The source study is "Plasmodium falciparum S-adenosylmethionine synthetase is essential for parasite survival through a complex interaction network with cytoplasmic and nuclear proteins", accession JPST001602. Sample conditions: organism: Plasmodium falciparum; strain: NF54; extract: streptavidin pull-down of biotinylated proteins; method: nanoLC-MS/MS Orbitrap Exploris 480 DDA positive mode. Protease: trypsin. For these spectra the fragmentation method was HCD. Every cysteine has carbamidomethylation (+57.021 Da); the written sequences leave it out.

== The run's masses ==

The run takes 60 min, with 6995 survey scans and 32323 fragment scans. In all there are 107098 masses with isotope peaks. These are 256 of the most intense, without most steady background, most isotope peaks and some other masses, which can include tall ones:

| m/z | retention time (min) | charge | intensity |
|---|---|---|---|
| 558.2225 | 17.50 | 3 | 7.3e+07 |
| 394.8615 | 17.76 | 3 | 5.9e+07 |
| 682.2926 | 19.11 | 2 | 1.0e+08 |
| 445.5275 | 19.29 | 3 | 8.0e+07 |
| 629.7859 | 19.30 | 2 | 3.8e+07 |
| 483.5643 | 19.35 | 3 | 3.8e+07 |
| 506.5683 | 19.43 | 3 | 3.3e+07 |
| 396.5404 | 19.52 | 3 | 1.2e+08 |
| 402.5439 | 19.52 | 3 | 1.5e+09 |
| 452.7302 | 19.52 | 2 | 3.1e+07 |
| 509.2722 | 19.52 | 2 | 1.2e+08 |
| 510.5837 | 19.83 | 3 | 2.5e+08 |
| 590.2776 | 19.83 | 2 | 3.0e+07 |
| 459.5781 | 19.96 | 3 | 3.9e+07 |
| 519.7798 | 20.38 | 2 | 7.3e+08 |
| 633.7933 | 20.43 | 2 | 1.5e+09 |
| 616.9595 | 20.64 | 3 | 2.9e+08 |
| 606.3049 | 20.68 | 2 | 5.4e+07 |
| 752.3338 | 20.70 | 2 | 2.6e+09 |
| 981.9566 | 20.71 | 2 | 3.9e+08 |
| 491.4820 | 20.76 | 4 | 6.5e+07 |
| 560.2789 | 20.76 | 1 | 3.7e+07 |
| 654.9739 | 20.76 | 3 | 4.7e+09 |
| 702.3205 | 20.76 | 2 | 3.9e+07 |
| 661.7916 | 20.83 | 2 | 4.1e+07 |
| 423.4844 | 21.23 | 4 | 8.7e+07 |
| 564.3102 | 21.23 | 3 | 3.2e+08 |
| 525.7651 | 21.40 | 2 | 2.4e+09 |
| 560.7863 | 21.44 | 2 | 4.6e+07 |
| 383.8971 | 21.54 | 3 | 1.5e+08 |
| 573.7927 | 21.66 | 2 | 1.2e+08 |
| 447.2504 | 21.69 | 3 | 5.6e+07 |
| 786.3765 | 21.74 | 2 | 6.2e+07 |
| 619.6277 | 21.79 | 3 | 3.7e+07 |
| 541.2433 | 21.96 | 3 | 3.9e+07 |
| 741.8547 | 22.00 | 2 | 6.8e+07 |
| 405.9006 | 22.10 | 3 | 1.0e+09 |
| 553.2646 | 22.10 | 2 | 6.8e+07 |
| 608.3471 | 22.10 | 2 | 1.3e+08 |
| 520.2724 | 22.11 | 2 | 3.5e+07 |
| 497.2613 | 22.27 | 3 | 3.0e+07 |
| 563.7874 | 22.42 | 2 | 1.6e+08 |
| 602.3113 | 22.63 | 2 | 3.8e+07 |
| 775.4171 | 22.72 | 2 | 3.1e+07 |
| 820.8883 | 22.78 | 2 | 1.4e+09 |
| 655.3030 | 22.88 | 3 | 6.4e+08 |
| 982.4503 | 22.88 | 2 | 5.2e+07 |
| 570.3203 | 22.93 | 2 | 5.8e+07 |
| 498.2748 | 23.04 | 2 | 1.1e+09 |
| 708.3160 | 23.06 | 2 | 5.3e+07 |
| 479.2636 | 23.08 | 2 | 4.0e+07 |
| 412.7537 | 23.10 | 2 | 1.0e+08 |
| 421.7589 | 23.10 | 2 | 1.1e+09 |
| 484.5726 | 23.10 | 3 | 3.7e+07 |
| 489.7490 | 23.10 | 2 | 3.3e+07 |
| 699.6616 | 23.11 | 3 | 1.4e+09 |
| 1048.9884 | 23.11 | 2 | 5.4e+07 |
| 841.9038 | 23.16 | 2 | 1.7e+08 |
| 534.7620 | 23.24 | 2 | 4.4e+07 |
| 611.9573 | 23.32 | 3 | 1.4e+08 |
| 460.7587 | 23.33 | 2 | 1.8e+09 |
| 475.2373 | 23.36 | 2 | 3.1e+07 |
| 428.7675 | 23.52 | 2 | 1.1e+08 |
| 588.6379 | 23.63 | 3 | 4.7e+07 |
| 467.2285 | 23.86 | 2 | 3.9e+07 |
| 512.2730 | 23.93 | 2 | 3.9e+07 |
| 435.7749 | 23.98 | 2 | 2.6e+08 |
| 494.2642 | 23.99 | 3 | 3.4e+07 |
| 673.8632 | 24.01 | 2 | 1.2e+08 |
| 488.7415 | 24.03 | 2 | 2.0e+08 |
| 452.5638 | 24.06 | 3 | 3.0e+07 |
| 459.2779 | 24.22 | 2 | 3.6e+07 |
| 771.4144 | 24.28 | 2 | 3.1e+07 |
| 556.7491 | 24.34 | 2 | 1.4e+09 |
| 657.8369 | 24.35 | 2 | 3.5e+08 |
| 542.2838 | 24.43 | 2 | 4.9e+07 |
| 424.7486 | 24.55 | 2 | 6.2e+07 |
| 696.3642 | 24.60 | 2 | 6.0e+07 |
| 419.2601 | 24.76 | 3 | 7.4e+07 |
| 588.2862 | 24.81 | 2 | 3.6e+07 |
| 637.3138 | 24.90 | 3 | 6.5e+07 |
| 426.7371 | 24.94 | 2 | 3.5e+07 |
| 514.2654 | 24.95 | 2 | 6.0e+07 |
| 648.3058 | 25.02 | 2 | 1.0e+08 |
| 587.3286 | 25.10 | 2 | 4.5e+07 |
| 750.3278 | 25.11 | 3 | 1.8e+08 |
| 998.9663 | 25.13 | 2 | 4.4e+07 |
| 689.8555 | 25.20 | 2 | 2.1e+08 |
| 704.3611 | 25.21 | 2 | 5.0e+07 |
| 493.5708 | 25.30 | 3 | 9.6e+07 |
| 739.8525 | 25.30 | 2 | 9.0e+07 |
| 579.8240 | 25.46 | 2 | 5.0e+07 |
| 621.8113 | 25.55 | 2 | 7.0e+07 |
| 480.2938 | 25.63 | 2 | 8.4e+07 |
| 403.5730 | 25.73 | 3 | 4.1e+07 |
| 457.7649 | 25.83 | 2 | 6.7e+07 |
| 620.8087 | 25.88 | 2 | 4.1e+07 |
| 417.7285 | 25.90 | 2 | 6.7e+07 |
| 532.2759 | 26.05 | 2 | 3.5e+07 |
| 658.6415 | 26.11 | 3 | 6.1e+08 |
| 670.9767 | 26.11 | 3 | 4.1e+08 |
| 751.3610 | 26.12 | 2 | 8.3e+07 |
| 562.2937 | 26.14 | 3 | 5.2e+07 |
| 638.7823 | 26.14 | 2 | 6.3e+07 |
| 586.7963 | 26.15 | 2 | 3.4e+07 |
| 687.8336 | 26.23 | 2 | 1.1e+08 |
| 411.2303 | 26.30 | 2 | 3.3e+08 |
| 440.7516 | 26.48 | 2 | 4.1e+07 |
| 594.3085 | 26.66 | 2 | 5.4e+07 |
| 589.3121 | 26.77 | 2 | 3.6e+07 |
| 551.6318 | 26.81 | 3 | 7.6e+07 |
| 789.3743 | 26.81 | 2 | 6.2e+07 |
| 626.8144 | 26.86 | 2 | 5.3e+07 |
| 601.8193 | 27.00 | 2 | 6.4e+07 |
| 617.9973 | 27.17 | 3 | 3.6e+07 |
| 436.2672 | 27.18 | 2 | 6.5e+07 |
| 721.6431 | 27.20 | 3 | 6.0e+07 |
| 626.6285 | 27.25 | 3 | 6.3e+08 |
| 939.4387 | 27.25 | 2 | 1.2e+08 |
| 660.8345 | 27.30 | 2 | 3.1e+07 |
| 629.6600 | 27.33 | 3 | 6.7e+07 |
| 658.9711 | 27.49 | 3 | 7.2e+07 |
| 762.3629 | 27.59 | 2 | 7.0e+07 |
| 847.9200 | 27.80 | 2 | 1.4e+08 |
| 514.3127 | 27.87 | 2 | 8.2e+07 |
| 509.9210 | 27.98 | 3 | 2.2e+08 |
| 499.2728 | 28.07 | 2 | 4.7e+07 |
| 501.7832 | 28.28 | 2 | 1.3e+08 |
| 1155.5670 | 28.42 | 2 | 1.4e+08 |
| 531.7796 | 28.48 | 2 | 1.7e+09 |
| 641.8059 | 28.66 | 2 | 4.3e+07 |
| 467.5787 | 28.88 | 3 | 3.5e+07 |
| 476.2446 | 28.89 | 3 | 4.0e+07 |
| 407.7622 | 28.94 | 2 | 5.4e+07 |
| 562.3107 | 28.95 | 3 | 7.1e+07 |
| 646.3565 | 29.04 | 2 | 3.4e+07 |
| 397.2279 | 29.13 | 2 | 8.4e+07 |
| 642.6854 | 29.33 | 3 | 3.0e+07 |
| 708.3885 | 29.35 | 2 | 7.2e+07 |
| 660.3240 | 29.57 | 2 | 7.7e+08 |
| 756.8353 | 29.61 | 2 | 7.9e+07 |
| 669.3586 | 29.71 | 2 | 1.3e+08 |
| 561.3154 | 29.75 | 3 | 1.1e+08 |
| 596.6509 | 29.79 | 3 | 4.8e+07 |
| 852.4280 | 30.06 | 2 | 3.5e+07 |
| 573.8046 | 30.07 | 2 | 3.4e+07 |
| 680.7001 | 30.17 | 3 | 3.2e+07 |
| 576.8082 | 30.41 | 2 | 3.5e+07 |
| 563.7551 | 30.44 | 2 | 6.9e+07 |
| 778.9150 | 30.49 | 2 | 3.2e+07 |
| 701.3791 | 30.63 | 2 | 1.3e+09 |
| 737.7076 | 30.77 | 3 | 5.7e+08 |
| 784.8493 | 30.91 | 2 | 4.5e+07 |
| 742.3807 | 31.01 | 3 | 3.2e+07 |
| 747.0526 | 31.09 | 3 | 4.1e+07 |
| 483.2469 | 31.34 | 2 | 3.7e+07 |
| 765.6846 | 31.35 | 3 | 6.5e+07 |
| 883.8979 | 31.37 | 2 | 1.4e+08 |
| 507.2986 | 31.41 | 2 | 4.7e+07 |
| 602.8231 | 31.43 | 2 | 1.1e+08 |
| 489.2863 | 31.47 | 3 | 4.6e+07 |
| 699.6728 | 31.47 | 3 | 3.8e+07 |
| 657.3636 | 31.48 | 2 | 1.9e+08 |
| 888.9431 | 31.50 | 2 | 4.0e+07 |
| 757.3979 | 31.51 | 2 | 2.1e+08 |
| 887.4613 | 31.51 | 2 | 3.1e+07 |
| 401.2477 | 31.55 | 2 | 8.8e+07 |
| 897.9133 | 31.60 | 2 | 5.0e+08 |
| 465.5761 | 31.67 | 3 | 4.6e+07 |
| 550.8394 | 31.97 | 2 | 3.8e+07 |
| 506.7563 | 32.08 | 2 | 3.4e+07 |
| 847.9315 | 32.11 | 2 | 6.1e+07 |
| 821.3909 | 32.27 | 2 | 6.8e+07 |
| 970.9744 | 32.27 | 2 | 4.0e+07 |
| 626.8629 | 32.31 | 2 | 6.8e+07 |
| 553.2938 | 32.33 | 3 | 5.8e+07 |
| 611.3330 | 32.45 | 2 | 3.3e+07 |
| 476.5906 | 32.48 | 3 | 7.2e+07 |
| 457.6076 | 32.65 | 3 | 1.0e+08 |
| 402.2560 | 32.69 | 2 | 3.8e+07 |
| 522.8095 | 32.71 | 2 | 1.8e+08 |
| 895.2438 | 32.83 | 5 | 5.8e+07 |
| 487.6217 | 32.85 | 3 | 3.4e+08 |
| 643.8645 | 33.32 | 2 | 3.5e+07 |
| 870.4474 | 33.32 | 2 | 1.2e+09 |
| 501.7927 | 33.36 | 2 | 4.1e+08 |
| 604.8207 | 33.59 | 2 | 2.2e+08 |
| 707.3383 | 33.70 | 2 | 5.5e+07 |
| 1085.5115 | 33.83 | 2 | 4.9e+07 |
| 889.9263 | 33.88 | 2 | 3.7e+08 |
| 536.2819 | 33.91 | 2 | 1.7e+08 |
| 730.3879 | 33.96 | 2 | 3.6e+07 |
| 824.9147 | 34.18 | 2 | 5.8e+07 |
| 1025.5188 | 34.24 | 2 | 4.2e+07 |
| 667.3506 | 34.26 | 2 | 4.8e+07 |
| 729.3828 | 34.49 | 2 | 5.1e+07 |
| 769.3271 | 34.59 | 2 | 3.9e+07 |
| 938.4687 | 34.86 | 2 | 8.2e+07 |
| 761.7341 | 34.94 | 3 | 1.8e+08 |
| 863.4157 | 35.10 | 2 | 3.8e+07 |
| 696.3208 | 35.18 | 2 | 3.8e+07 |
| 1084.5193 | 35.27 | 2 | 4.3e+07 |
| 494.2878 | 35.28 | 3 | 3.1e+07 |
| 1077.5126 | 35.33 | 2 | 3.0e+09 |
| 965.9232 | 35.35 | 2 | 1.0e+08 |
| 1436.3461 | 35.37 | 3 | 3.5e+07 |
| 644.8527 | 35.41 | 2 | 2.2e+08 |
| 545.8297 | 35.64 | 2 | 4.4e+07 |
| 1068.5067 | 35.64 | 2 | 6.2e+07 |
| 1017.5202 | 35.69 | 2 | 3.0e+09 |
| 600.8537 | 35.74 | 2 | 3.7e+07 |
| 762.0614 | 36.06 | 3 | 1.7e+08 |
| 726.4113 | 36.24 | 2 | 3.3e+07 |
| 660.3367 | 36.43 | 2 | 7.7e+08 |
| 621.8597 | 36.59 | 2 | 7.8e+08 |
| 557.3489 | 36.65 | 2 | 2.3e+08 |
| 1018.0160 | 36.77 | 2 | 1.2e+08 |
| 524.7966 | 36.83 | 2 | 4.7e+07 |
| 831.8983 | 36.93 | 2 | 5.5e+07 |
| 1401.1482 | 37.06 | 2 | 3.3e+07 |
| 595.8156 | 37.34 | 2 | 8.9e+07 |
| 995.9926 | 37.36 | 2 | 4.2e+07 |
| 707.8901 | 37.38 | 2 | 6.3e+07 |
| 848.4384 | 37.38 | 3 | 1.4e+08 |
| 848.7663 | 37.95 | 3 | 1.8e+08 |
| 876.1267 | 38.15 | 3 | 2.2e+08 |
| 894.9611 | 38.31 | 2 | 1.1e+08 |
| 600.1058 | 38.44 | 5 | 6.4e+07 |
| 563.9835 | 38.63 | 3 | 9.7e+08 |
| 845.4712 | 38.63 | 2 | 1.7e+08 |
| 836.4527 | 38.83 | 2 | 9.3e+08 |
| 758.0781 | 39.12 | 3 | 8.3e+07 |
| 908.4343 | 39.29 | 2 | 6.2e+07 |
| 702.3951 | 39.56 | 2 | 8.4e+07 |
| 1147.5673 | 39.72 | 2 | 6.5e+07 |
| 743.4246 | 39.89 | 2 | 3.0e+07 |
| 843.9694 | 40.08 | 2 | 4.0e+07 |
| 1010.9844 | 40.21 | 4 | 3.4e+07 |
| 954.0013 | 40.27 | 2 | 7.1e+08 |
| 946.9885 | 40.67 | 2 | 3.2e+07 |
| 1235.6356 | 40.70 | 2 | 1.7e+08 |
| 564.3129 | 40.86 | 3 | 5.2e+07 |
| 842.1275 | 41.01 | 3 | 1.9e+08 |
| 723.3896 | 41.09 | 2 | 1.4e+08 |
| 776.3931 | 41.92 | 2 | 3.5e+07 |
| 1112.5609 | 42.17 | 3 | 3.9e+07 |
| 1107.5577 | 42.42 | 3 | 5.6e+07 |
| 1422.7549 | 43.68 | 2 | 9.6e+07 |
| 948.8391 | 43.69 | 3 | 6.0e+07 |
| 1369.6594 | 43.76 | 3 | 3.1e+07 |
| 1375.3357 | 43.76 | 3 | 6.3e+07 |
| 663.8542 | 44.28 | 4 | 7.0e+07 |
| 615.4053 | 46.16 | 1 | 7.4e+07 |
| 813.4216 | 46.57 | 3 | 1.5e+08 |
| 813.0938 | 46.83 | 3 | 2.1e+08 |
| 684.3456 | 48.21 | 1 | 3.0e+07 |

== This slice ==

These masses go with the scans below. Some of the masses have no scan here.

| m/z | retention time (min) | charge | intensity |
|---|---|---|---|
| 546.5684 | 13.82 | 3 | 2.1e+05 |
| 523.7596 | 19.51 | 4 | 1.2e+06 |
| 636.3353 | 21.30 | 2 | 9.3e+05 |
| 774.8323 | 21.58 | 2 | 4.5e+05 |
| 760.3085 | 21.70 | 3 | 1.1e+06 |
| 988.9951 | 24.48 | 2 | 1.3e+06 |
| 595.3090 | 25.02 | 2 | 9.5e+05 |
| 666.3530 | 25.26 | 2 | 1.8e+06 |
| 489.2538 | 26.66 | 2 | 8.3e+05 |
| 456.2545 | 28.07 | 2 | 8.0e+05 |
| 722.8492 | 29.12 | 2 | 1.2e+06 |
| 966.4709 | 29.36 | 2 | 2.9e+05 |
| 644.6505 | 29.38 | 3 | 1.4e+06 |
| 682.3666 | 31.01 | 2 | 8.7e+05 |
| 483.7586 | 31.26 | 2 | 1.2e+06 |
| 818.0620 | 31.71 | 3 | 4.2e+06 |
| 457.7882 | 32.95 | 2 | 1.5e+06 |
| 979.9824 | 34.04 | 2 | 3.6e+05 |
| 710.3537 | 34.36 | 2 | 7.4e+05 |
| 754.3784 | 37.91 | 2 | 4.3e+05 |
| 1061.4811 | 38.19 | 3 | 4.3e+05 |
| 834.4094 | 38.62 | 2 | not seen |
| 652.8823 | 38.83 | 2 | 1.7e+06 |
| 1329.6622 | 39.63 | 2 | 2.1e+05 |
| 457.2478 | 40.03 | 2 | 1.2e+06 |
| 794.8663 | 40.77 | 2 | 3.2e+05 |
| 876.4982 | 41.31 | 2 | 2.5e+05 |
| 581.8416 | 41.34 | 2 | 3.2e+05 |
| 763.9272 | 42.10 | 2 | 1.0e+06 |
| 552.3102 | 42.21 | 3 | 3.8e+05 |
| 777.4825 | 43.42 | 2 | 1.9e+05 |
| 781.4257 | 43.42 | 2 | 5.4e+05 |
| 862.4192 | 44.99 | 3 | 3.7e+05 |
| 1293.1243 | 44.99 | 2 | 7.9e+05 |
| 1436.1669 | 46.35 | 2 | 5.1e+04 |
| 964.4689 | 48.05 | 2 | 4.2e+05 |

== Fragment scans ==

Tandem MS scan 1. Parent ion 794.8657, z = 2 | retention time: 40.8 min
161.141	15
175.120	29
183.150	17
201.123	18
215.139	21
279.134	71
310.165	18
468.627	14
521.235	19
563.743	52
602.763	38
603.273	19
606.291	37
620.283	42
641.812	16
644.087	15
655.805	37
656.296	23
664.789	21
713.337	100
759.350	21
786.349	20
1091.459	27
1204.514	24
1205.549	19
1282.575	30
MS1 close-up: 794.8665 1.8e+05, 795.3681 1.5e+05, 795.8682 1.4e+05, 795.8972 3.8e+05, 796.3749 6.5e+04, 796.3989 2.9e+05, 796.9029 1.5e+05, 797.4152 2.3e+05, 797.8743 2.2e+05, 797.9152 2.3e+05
Assignments: -
Proposed sequence: no peptide assigned

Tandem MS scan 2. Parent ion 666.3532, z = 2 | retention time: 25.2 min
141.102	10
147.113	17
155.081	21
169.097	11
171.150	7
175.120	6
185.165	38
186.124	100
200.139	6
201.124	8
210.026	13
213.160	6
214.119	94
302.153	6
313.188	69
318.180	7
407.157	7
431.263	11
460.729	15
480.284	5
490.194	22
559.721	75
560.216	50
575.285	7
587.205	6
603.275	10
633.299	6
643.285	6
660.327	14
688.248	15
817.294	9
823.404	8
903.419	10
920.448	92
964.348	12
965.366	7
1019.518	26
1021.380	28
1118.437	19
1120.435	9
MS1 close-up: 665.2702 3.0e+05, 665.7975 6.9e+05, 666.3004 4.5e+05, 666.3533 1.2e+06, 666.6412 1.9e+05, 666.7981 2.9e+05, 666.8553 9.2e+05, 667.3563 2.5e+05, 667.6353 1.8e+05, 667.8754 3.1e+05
Assignments:
- y1, 147.113
- a2, 186.124
- b2, 214.119
- b3, 313.188
- y3, 318.180
- y4, 431.263
- y8++, 460.729
- internal PYND, 490.194
- internal PYNDI, 603.275
- y6, 660.327
- y7, 823.404
- y8-NH3, 903.419
- y8, 920.448
- y9, 1019.518
Proposed sequence: NVVVPYNDIGNK (high)

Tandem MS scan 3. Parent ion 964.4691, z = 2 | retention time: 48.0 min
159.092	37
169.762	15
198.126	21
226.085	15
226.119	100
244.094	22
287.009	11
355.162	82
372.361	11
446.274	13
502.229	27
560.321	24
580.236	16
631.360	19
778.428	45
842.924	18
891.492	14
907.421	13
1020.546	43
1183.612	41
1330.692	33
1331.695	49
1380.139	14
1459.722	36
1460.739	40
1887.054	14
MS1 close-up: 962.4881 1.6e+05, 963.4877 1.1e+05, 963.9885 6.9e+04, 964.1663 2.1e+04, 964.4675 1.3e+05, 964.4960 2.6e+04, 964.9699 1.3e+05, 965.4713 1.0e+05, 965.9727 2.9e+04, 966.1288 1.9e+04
Assignments:
- immonium W, 159.092
- internal PQ-CO, 198.126
- b2-H2O, 226.085
- internal PQ, 226.119
- b2, 244.094
- internal PQE, 355.162
- y3, 446.274
- internal PQEF, 502.229
- y4, 560.321
- b5-H2O, 580.236
- y5, 631.360
- y6, 778.428
- y13++, 842.924
- y7, 891.492
- y8, 1020.546
- y9, 1183.612
- y10, 1330.692
- y10 isotope, 1331.695
- y11, 1459.722
Proposed sequence: ENPQEFYEIFANWLK (high)

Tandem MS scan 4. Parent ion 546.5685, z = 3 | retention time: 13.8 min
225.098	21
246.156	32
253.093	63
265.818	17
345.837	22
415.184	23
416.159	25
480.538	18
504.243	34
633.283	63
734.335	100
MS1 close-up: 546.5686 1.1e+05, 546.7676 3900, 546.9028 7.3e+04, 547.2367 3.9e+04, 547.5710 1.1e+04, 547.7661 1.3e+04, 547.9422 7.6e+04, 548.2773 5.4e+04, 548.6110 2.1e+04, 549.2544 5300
Assignments:
- a2, 225.098
- y2, 246.156
- b2, 253.093
- b3, 416.159
- y4, 504.243
- y5, 633.283
- y6, 734.335
Proposed sequence: DHYKDNMTEEEAR (high)

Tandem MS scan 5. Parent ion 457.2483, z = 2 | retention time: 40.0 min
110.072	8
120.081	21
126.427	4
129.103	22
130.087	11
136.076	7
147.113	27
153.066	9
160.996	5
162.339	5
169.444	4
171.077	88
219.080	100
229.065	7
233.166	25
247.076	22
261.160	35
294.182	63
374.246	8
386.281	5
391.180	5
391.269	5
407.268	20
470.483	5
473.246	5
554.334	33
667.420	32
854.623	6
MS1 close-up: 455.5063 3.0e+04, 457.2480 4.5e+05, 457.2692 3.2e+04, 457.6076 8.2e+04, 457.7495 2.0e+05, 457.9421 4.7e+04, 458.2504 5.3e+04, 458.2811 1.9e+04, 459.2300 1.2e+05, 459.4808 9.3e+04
Assignments:
- immonium F, 120.081
- y1-H2O, 129.103
- y1-NH3, 130.087
- y1, 147.113
- a2, 219.080
- b2-H2O, 229.065
- internal LF-CO, 233.166
- b2, 247.076
- internal LF, 261.160
- y2, 294.182
- internal LFI, 374.246
- y3, 407.268
- y4, 554.334
- y5, 667.420
Proposed sequence: DMLFIFK (high)

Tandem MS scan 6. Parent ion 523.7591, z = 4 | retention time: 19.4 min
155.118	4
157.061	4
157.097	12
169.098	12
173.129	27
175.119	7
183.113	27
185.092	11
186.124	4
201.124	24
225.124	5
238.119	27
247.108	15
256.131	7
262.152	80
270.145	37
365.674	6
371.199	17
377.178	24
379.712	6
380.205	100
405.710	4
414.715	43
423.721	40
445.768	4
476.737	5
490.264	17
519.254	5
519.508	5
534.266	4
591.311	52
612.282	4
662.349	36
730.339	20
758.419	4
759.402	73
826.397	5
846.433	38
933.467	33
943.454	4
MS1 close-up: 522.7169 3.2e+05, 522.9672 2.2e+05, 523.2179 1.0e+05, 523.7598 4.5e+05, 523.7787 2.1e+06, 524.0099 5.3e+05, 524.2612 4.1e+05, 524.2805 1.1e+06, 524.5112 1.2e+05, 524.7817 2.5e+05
Assignments:
- y6++, 365.674
- b8-H2O++, 476.737
- precursor-H2O++++, 519.254
- precursor-NH3++++, 519.508
- y13+++, 534.266
- b5-NH3, 612.282
- y6, 730.339
Proposed sequence: QYSIHVNQYTKPDENQK (low)

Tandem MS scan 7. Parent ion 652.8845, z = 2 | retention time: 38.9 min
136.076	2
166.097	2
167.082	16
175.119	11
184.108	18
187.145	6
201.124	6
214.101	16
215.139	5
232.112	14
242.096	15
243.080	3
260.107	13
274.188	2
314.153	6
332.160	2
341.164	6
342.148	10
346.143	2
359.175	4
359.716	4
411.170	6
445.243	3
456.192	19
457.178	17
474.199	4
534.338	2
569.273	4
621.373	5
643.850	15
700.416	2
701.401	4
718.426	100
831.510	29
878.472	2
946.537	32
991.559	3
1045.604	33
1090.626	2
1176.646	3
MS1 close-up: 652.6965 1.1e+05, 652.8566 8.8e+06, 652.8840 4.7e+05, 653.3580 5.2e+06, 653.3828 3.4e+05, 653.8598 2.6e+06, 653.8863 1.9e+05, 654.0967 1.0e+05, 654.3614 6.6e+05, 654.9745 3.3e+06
Assignments:
- immonium Y, 136.076
- y1, 175.119
- a2, 187.145
- b2, 215.139
- y7, 878.472
- b8, 946.537
- y8, 991.559
- y9, 1090.626
Proposed sequence: TLVINLEYALR (fairly high)
Probably co-isolated: QMVDIPSFLVR, 2+, precursor 652.86. Ions: b2 260.107, y2 274.188, b3 359.175, b4 474.199, y4 534.338, y5 621.373, y6 718.426, y7 831.510, y9 1045.604, y10 1176.646

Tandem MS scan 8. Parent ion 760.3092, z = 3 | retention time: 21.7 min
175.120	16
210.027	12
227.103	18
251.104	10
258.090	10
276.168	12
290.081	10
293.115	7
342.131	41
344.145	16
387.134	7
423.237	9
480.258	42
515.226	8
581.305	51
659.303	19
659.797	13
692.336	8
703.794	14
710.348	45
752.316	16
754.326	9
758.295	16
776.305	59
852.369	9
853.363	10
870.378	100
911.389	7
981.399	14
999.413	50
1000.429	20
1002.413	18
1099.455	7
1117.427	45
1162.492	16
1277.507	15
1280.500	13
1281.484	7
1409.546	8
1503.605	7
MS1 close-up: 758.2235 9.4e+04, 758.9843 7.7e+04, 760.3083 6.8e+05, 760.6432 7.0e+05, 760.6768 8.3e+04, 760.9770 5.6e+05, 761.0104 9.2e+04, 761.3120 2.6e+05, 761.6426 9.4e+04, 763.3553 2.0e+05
Assignments:
- y1, 175.120
- internal PE, 227.103
- internal PC, 258.090
- y2, 276.168
- internal CE, 290.081
- internal YE, 293.115
- internal PED, 342.131
- internal PCE, 387.134
- y3, 423.237
- y4, 480.258
- b4, 515.226
- y5, 581.305
- y6-H2O, 692.336
- y11++, 703.794
- y6, 710.348
- y12++, 752.316
- b6-H2O, 758.295
- b6, 776.305
- y7-H2O, 852.369
- y7-NH3, 853.363
- y7, 870.378
- y8-H2O, 981.399
- y8, 999.413
- b8, 1002.413
- b9, 1117.427
- y9, 1162.492
- y10, 1277.507
- b10, 1280.500
- b11, 1409.546
- y12, 1503.605
Proposed sequence: KPCECTPEDYECETGFTR (high)

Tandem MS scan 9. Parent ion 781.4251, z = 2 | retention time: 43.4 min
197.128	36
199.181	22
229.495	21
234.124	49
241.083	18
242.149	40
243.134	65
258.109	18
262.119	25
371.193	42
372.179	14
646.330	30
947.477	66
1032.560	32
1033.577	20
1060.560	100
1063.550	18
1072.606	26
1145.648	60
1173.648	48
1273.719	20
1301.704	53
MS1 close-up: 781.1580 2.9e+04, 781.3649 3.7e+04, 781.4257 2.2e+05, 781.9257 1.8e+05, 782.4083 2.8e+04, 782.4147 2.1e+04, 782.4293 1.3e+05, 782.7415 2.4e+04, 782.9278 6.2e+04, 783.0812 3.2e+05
Assignments:
- a2, 234.124
- internal IQ, 242.149
- y2-H2O, 243.134
- internal QE, 258.109
- b2, 262.119
- y3-H2O, 371.193
- y3-NH3, 372.179
- b5, 646.330
- b8, 947.477
- a9, 1032.560
- b9, 1060.560
- a10, 1145.648
- b10, 1173.648
- b11, 1301.704
Proposed sequence: NFDLRPGFIIQEL (high)

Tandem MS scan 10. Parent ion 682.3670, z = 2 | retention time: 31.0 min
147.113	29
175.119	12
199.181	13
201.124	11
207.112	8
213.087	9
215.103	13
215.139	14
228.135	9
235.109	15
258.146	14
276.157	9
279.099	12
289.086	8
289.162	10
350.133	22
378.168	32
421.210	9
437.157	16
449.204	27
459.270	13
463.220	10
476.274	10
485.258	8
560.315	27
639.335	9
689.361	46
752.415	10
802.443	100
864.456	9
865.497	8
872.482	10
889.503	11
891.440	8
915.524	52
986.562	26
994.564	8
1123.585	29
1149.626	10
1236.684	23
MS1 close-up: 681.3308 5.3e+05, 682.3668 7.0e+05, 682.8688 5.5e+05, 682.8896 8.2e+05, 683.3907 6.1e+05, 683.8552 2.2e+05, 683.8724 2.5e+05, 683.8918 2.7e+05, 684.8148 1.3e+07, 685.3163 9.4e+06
Assignments:
- y1, 175.119
- internal YA-CO, 207.112
- b2, 215.103
- internal GIG, 228.135
- internal YA, 235.109
- internal DY, 279.099
- y3, 289.162
- internal DYA, 350.133
- b3, 378.168
- a4, 421.210
- b4, 449.204
- y5, 459.270
- internal DYAI, 463.220
- y6, 560.315
- y7, 689.361
- y8, 802.443
- y9, 915.524
- y10, 986.562
- y11, 1149.626
Proposed sequence: VDYAIIETGIGGR (high)
Probably co-isolated: KLEEILYSIEK, 2+, precursor 682.89. Ions: y1 147.113, y2 276.157, y4 476.274, y5 639.335, y6 752.415, b7 889.503, y9 1123.585

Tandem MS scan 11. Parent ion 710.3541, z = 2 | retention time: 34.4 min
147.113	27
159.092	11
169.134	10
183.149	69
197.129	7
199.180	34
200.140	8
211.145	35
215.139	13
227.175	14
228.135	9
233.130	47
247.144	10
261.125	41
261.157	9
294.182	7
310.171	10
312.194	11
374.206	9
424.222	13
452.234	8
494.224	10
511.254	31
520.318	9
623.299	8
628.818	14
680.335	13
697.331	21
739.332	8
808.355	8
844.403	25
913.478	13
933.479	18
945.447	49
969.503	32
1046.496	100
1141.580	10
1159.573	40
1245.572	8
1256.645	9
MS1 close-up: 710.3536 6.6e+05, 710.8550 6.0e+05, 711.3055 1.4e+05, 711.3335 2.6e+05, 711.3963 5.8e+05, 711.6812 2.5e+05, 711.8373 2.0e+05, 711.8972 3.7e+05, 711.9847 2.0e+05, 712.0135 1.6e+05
Assignments:
- y1, 147.113
- immonium W, 159.092
- internal PI-CO, 183.149
- internal IT-H2O, 197.129
- internal PI, 211.145
- internal IT, 215.139
- a2, 233.130
- b2, 261.125
- internal PIT-H2O, 294.182
- y2, 310.171
- internal PIT, 312.194
- b3, 374.206
- y3, 424.222
- y4-NH3, 494.224
- y4, 511.254
- y10++, 628.818
- y5, 697.331
- y6, 844.403
- y7, 945.447
- y8, 1046.496
- y9-H2O, 1141.580
- y9, 1159.573
- y10, 1256.645
Proposed sequence: YPITTFWSNYK (high)

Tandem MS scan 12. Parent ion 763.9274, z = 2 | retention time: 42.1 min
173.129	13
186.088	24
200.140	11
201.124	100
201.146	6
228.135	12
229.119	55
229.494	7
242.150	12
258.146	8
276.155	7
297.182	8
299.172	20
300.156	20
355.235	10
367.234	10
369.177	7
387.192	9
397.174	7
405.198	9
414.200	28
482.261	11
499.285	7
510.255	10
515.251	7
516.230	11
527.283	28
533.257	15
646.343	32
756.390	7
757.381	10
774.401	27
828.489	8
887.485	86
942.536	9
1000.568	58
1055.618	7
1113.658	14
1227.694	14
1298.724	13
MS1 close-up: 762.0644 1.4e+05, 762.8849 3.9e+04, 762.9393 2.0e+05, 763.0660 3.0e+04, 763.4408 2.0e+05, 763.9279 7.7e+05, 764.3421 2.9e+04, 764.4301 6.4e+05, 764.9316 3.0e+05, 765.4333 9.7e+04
Assignments:
- internal AN, 186.088
- internal NL-CO, 200.140
- a2, 201.124
- internal NL, 228.135
- b2, 229.119
- internal LQ, 242.150
- y2-H2O, 258.146
- y2, 276.155
- internal IAN, 299.172
- b3, 300.156
- internal ILQ, 355.235
- y3-H2O, 387.192
- b4-NH3, 397.174
- y3, 405.198
- b4, 414.200
- a5, 499.285
- b5-NH3, 510.255
- y4-H2O, 515.251
- y4-NH3, 516.230
- b5, 527.283
- y4, 533.257
- y5, 646.343
- y6-H2O, 756.390
- y6-NH3, 757.381
- y6, 774.401
- y7, 887.485
- y8, 1000.568
- y9, 1113.658
- y10, 1227.694
- y11, 1298.724
Proposed sequence: DIANLILQLQEEK (high)

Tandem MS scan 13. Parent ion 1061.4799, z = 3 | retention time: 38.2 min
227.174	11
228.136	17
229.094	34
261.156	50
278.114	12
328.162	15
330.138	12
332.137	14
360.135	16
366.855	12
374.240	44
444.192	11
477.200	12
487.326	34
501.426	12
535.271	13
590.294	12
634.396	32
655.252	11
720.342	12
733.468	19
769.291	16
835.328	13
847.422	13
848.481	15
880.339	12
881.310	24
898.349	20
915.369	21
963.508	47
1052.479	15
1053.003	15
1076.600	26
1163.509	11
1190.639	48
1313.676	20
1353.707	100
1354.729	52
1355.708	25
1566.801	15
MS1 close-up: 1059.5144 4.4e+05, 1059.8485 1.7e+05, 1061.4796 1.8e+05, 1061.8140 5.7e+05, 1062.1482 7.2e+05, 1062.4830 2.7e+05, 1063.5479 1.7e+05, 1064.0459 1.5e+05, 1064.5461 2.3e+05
Assignments:
- internal IL, 227.174
- internal NL, 228.136
- internal NN, 229.094
- y2, 261.156
- internal YN, 278.114
- internal NNV, 328.162
- b3, 330.138
- internal NNM, 360.135
- y3, 374.240
- b4, 444.192
- internal DDVF, 477.200
- y4, 487.326
- y5, 634.396
- b6-NH3, 655.252
- y6, 733.468
- b7-NH3, 769.291
- y7, 848.481
- b8, 915.369
- y8, 963.508
- y9, 1076.600
- y10, 1190.639
- y11, 1353.707
- y13, 1566.801
Proposed sequence: NTNNNNNENNNNMNNVYNLDDVFILNK (high)

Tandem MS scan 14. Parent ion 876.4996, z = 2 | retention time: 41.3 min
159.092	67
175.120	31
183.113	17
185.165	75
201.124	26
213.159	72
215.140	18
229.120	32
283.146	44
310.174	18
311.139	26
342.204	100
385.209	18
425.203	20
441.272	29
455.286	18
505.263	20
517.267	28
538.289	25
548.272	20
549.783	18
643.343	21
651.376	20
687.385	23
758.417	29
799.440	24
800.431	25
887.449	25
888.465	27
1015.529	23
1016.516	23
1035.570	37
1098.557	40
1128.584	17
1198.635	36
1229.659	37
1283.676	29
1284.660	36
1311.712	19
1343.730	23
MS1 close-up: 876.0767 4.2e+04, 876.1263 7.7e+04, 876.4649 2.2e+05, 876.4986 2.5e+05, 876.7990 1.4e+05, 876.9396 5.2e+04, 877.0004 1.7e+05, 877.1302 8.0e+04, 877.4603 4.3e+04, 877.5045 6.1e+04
Assignments:
- a2, 185.165
- b2, 213.159
- y2, 310.174
- b3, 342.204
- internal GDVI, 385.209
- y3, 425.203
- b4, 441.272
- internal IEVL, 455.286
- internal EVLY, 505.263
- y4, 538.289
- y5, 651.376
- y9, 1035.570
- y10, 1198.635
- y11, 1311.712
Proposed sequence: VIEVLYGDVIIIDYK (high)

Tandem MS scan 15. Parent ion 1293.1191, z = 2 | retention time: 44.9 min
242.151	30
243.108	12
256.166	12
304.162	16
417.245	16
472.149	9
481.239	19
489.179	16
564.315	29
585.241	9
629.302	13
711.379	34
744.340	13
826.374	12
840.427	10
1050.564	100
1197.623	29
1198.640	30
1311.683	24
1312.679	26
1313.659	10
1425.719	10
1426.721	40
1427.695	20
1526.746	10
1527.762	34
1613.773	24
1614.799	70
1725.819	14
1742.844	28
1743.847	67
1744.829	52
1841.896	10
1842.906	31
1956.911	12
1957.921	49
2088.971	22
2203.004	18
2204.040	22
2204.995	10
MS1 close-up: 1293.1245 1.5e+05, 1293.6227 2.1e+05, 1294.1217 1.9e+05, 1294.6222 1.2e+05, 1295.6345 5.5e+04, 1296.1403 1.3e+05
Assignments:
- internal IQ, 242.151
- internal QN, 243.108
- b3, 256.166
- y2, 304.162
- y3, 417.245
- b5-NH3, 481.239
- internal QNMD, 489.179
- y4, 564.315
- b6, 629.302
- y5, 711.379
- b7, 744.340
- b8-NH3, 826.374
- y6, 840.427
- y8, 1050.564
- y9, 1197.623
- y10, 1311.683
- y10 isotope, 1312.679
- y11, 1425.719
- y12, 1526.746
- y13, 1613.773
- y14-NH3, 1725.819
- y14, 1742.844
- y15, 1841.896
- y16, 1956.911
Proposed sequence: AAIQNMDVESTNNFPLEFFIER (high)

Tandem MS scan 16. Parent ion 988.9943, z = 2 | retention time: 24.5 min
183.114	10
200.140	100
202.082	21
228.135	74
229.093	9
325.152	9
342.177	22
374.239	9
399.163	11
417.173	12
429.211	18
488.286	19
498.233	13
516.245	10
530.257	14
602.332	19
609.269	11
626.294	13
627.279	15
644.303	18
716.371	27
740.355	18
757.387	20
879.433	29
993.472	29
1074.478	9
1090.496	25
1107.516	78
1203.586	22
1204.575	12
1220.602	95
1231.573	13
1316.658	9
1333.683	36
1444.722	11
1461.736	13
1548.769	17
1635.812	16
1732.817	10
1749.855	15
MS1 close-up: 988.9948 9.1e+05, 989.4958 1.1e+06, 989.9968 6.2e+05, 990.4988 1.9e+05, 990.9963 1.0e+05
Assignments:
- a2, 200.140
- internal NS, 202.082
- b2, 228.135
- internal NN, 229.093
- b3-NH3, 325.152
- b3, 342.177
- y3, 374.239
- internal NSSQ, 417.173
- b4, 429.211
- y4, 488.286
- b5-H2O, 498.233
- b5, 516.245
- y5, 602.332
- b6-H2O, 626.294
- b6-NH3, 627.279
- b6, 644.303
- y6, 716.371
- b7-NH3, 740.355
- b7, 757.387
- y7, 879.433
- y8, 993.472
- y9-NH3, 1090.496
- y9, 1107.516
- y10-NH3, 1203.586
- y10, 1220.602
- y11-NH3, 1316.658
- y11, 1333.683
- y12-NH3, 1444.722
- y12, 1461.736
- y13, 1548.769
- y14, 1635.812
- y15-NH3, 1732.817
- y15, 1749.855
Proposed sequence: NINSSQIINNYNNNNIK (high)

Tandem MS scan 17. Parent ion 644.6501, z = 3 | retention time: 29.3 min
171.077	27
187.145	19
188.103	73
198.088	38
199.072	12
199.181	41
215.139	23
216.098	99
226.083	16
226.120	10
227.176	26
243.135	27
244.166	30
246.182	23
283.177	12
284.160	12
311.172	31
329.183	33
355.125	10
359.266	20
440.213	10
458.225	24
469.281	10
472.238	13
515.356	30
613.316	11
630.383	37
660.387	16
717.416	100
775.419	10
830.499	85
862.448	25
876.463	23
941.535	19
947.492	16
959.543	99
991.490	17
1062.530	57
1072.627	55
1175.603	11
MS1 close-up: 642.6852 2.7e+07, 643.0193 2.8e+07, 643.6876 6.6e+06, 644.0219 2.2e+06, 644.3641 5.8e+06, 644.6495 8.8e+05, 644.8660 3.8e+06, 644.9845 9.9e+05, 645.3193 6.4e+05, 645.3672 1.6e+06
Assignments:
- a2, 216.098
- b2-H2O, 226.083
- y2, 244.166
- b3-H2O, 355.125
- y4, 469.281
- y7, 876.463
- y8, 947.492
Proposed sequence: ENEAAGYIHAPYFPQPK (fairly high)
Probably co-isolated: ILAESDGIMIAR, 2+, precursor 644.85. Ions: b2 227.176, y6 660.387, y8 862.448, y9 991.490, y10 1062.530, y11 1175.603

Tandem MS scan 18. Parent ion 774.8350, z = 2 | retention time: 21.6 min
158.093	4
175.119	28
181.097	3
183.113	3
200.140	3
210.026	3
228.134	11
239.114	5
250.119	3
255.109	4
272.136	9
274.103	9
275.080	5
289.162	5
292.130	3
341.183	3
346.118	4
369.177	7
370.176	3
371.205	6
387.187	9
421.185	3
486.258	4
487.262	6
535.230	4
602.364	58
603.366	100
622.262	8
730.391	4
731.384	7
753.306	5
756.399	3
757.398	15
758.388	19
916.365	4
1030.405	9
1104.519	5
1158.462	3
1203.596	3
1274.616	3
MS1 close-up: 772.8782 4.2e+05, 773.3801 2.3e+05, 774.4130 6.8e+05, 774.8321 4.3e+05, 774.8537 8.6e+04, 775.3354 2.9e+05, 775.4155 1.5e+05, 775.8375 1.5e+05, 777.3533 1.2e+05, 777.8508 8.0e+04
Assignments:
- a2, 200.140
- b2, 228.134
- y3, 421.185
- y4, 535.230
- y5, 622.262
- y6, 753.306
- y7, 916.365
- y8, 1030.405
- y9, 1158.462
Proposed sequence: INYQNYMSNNCK (fairly high)

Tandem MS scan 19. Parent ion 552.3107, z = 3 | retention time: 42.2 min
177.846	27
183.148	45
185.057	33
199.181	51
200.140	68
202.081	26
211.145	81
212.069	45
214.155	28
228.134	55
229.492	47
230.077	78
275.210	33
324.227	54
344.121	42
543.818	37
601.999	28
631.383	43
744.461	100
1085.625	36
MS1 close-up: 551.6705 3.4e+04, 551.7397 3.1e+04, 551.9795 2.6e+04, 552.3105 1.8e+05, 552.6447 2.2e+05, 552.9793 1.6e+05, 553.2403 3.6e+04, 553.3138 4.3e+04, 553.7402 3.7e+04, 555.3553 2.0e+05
Assignments:
- internal NI-CO, 200.140
- a2, 202.081
- b2-H2O, 212.069
- internal NI, 228.134
- b2, 230.077
- y2, 275.210
- b3, 344.121
- y5, 631.383
- y6, 744.461
- y9, 1085.625
Proposed sequence: DNNIINNLIQDLKK (fairly high)

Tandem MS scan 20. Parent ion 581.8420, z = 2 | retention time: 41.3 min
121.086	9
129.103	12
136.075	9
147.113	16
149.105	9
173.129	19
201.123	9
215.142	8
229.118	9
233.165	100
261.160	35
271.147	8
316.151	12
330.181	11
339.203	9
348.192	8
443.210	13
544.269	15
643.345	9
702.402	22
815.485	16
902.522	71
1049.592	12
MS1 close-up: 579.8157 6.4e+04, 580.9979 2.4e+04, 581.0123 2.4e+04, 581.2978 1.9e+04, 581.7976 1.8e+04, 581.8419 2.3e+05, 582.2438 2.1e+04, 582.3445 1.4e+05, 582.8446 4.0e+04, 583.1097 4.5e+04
Assignments:
- y1-H2O, 129.103
- y1, 147.113
- internal SI-CO, 173.129
- internal SI, 201.123
- internal ID, 229.118
- a2, 233.165
- b2, 261.160
- internal SID, 316.151
- b3-H2O, 330.181
- b3, 348.192
- y6, 702.402
- y7, 815.485
- y8, 902.522
- y9, 1049.592
Proposed sequence: LFSIDLDVLK (high)

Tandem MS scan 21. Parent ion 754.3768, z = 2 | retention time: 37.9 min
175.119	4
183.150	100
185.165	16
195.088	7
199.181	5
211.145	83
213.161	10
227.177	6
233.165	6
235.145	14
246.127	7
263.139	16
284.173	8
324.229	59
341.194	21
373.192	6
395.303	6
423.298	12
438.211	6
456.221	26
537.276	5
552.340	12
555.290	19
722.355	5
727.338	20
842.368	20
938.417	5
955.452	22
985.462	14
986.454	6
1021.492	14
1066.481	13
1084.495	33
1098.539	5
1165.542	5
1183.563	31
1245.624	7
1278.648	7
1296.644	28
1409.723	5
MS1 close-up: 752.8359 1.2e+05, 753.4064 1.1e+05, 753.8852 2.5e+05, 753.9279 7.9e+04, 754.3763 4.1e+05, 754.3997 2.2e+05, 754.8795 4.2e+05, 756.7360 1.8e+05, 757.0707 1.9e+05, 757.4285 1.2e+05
Assignments:
- a2, 235.145
- b2, 263.139
- y8, 985.462
- b8, 986.454
- y9, 1098.539
- y10, 1245.624
Proposed sequence: VYFIGQDYDFLK (fairly high)

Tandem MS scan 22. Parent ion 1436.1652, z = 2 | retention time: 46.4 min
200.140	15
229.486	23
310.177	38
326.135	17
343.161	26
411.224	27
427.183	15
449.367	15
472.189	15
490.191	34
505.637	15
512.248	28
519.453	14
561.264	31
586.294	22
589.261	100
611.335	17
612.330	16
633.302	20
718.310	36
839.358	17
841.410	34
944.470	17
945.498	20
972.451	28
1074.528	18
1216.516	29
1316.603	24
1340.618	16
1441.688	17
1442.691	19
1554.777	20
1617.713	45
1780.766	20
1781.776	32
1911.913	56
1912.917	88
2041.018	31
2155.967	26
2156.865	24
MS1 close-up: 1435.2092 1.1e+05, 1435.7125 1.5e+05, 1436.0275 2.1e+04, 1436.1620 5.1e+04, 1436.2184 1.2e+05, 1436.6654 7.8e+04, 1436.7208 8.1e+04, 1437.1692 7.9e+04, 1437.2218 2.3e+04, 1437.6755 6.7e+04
Assignments:
- a2, 200.140
- b3-NH3, 326.135
- b3, 343.161
- y4, 512.248
- b5-NH3, 586.294
- y7, 841.410
- b8, 944.470
- y8, 972.451
- b9-NH3, 1074.528
- y10, 1216.516
- y14, 1617.713
- y15, 1780.766
- y15 isotope, 1781.776
Proposed sequence: QVDLFLNNFYSSQVEDMSLESFMK (fairly high)

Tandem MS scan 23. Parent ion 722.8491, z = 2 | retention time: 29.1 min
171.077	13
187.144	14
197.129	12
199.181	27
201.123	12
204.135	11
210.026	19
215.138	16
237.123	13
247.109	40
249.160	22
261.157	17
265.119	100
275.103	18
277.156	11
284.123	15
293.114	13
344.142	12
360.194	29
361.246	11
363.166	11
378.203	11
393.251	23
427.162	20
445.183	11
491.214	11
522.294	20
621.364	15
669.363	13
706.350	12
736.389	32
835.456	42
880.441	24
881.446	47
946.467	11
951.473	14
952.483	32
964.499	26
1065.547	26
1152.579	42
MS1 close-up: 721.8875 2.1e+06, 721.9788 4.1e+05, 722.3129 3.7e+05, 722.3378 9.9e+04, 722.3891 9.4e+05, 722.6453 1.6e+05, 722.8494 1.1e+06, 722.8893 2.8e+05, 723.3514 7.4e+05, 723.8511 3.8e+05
Assignments:
- a2, 265.119
- b2-H2O, 275.103
- b2, 293.114
- y3, 393.251
- internal DVEF, 491.214
- y4, 522.294
- y5, 621.364
- y6, 736.389
- y7, 835.456
- y8, 964.499
- y9, 1065.547
- y10, 1152.579
Proposed sequence: EYSTEVDVEFVK (high)
Probably co-isolated: LTYIAPDGSYTLK, 2+, precursor 721.39. Ions: b2 215.138, y3 361.246, b3 378.203, y8 880.441, y9 951.473

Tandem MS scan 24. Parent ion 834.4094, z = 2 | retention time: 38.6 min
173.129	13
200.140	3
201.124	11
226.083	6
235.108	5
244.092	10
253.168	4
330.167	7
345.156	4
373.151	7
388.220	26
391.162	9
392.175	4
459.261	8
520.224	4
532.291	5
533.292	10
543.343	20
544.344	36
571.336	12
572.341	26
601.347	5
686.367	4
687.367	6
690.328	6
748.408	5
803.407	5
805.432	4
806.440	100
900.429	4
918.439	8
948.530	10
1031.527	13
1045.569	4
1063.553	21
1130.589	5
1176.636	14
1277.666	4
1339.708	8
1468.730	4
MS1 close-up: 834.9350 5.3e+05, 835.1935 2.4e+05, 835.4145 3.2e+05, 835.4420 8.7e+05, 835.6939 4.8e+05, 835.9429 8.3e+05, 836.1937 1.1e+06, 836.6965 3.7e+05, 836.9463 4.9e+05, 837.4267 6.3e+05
Assignments:
- b2-H2O, 226.083
- b2, 244.092
- b3-H2O, 373.151
- y4, 388.220
- b3, 391.162
- y5, 459.261
- b4-H2O, 520.224
- y7, 690.328
- y8, 803.407
- y9-H2O, 900.429
- y9, 918.439
- y10, 1031.527
- y11, 1130.589
- y12, 1277.666
Proposed sequence: ENFFVLDICAAPGSK (high)

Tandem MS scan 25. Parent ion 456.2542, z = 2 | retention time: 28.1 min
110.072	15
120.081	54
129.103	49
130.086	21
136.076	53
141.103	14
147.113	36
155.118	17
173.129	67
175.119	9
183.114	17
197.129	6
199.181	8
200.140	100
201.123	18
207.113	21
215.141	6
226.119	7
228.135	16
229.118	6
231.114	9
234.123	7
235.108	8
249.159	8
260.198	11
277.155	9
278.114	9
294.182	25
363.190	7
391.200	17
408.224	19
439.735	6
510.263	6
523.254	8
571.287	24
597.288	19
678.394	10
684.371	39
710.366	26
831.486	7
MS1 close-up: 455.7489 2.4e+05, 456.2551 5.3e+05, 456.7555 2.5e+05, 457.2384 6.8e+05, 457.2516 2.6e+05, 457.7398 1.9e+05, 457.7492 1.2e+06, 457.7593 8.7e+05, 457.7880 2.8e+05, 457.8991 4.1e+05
Assignments:
- immonium F, 120.081
- y1-H2O, 129.103
- y1-NH3, 130.086
- immonium Y, 136.076
- y1, 147.113
- a2, 200.140
- b2, 228.135
- y2-NH3, 277.155
- internal YN, 278.114
- y2, 294.182
- y3-NH3, 391.200
- y3, 408.224
- y4, 571.287
- y5, 684.371
Proposed sequence: NILYNFK (fairly high) or NLLYNFK (very low)

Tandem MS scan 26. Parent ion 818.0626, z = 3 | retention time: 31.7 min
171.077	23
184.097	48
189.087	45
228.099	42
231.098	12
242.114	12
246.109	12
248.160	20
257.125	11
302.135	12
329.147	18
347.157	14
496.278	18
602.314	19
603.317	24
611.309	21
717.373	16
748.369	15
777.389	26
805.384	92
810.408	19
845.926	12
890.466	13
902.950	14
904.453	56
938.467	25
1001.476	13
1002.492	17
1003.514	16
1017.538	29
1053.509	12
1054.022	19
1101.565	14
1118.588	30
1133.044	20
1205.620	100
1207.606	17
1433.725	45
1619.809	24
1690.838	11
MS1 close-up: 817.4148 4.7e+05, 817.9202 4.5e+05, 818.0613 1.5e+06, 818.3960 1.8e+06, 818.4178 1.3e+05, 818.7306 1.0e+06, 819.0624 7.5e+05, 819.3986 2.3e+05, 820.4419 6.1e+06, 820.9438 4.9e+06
Assignments: -
Proposed sequence: no confident match

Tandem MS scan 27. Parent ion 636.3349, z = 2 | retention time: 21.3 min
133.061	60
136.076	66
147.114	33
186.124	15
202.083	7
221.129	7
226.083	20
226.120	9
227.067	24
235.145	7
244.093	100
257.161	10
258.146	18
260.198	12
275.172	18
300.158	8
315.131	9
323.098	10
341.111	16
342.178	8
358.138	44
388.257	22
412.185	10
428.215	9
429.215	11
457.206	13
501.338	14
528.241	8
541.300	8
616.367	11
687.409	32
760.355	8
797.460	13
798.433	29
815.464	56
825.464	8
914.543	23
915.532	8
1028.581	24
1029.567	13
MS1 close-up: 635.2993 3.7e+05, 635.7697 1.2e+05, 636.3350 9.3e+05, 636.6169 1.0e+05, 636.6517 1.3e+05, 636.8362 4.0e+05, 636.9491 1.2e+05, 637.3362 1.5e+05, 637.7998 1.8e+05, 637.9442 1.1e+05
Assignments:
- y1, 147.114
- b2-H2O, 226.083
- b2-NH3, 227.067
- b2, 244.093
- y2-H2O, 257.161
- y2-NH3, 258.146
- y2, 275.172
- internal ADI, 300.158
- internal QAD, 315.131
- b3-NH3, 341.111
- internal QNV, 342.178
- b3, 358.138
- y3, 388.257
- internal QADI, 428.215
- b4, 457.206
- y4, 501.338
- y5, 616.367
- y6, 687.409
- y7-H2O, 797.460
- y7-NH3, 798.433
- y7, 815.464
- y8, 914.543
- y9, 1028.581
Proposed sequence: DQNVQADIIQK (high)

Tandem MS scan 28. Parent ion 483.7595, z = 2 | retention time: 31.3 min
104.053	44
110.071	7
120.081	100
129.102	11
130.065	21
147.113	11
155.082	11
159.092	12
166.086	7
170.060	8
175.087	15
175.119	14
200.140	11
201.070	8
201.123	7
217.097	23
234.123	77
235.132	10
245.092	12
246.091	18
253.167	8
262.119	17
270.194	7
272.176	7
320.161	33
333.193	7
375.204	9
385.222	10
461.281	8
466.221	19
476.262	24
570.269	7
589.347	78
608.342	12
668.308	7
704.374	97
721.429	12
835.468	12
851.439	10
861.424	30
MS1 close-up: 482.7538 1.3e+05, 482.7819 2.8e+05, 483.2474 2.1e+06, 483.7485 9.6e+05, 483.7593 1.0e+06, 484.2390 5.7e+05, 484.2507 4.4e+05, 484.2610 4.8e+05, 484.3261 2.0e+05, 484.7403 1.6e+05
Assignments:
- immonium M, 104.053
- immonium F, 120.081
- y1-H2O, 129.102
- y1, 147.113
- b2, 246.091
- internal NLF, 375.204
- y5, 608.342
- y6, 721.429
- y7, 835.468
Proposed sequence: MNLFNISK (high)

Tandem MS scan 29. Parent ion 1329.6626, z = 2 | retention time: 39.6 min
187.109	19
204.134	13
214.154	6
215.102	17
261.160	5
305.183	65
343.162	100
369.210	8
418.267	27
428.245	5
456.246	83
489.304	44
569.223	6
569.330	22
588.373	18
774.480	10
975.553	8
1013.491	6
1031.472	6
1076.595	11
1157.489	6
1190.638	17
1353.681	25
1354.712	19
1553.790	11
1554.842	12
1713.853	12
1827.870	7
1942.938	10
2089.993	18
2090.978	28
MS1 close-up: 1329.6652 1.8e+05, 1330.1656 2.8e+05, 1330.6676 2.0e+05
Assignments:
- a2, 187.109
- y2, 204.134
- b2, 215.102
- internal IF, 261.160
- y3, 305.183
- b3, 343.162
- y4, 418.267
- b4, 456.246
- y5, 489.304
- b5, 569.330
- y6, 588.373
- y8, 774.480
- y10, 975.553
- y11, 1076.595
- y12, 1190.638
- y16, 1713.853
- y18, 1942.938
- y19, 2089.993
Proposed sequence: DVQLIFDNCSLYNTSNSVVAITGK (high)

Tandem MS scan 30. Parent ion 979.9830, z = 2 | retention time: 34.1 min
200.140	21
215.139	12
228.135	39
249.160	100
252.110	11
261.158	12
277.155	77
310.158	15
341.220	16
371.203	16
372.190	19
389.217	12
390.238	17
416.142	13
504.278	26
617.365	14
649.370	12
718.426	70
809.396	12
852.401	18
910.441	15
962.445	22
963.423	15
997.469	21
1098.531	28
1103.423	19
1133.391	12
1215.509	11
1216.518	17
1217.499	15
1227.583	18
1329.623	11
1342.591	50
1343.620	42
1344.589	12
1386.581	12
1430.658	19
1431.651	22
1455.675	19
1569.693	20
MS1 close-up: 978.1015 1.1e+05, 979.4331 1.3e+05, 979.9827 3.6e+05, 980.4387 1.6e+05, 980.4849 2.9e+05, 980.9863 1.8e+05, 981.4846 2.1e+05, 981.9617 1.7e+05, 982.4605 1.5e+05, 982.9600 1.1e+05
Assignments:
- internal IN-CO, 200.140
- internal IN, 228.135
- a2, 249.160
- y2, 261.158
- b2, 277.155
- internal IIN, 341.220
- y3-H2O, 371.203
- y3-NH3, 372.190
- y3, 389.217
- b3, 390.238
- b4, 504.278
- b5, 617.365
- y5, 649.370
- y6, 809.396
- y7, 910.441
- y8, 997.469
- y9, 1098.531
- y10, 1227.583
- y11, 1342.591
- y12, 1455.675
- y13, 1569.693
Proposed sequence: YIINIDETSTCFIQNK (high)

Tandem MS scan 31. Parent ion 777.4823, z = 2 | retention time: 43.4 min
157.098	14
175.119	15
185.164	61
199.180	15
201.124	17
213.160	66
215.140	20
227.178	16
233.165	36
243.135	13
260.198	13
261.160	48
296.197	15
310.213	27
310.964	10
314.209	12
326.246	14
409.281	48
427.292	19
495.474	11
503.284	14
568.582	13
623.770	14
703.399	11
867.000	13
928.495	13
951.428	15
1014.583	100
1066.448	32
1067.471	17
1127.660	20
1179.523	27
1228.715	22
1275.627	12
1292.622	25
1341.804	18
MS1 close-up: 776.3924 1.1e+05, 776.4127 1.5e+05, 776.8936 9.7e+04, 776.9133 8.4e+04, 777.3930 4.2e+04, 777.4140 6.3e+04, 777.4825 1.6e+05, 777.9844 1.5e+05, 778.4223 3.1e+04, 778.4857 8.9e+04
Assignments:
- a2, 185.164
- internal LS, 201.124
- b2, 213.160
- internal LT, 215.140
- internal LSL-H2O, 296.197
- internal LSL, 314.209
- b3, 326.246
- b4-H2O, 409.281
- b4, 427.292
- y4, 503.284
- y6, 703.399
- y9, 1014.583
- y10, 1127.660
- y11, 1228.715
- y12, 1341.804
Proposed sequence: VILTLPTLSLINEK (fairly high)

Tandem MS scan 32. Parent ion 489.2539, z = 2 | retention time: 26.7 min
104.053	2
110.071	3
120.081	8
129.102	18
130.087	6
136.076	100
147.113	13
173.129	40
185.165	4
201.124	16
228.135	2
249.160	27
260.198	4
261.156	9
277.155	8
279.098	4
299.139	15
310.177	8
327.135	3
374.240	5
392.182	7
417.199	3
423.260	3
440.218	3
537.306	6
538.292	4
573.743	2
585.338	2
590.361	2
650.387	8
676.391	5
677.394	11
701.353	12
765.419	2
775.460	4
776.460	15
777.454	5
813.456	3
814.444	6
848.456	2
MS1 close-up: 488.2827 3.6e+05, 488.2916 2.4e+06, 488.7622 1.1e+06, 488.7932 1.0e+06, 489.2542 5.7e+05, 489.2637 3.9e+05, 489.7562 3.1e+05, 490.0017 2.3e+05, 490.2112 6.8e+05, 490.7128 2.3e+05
Assignments:
- y1-H2O, 129.102
- y1-NH3, 130.087
- immonium Y, 136.076
- y1, 147.113
- a2, 249.160
- b2, 277.155
- internal YD, 279.098
- y2, 310.177
- internal IYD, 392.182
- y3, 423.260
- b3, 440.218
- y4, 538.292
- y5, 701.353
- y6, 814.444
Proposed sequence: YIYDLYK (medium) or YIYDIYK (very low)

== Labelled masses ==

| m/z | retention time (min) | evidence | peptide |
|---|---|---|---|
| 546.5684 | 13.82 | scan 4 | DHYKDNMTEEEAR |
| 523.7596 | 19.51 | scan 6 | QYSIHVNQYTKPDENQK (uncertain) |
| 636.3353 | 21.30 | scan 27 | DQNVQADIIQK |
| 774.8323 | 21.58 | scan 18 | INYQNYMSNNCK |
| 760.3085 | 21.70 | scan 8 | KPCECTPEDYECETGFTR |
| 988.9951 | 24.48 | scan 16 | NINSSQIINNYNNNNIK |
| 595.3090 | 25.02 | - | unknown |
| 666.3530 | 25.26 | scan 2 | NVVVPYNDIGNK |
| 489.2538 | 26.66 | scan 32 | YIYDLYK (I or L uncertain) |
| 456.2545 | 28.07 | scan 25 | NILYNFK |
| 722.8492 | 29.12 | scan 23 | EYSTEVDVEFVK |
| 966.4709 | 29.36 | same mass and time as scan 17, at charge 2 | ENEAAGYIHAPYFPQPK |
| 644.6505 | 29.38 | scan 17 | ENEAAGYIHAPYFPQPK |
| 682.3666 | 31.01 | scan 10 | VDYAIIETGIGGR |
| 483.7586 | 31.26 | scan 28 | MNLFNISK |
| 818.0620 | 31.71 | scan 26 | unknown |
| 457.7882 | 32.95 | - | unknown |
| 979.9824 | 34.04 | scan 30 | YIINIDETSTCFIQNK |
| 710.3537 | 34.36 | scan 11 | YPITTFWSNYK |
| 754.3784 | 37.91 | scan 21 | VYFIGQDYDFLK |
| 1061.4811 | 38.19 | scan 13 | NTNNNNNENNNNMNNVYNLDDVFILNK |
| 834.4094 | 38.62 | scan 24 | ENFFVLDICAAPGSK |
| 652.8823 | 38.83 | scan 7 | TLVINLEYALR |
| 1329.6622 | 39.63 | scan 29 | DVQLIFDNCSLYNTSNSVVAITGK |
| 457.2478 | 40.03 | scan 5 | DMLFIFK |
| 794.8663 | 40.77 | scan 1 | unknown |
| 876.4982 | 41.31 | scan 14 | VIEVLYGDVIIIDYK |
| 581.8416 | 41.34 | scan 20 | LFSIDLDVLK |
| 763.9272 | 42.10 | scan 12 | DIANLILQLQEEK |
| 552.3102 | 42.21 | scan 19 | DNNIINNLIQDLKK |
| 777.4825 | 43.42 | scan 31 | VILTLPTLSLINEK |
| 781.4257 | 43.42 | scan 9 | NFDLRPGFIIQEL |
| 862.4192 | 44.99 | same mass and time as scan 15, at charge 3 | AAIQNMDVESTNNFPLEFFIER |
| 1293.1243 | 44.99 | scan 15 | AAIQNMDVESTNNFPLEFFIER |
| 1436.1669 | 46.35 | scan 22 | QVDLFLNNFYSSQVEDMSLESFMK |
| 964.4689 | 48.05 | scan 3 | ENPQEFYEIFANWLK |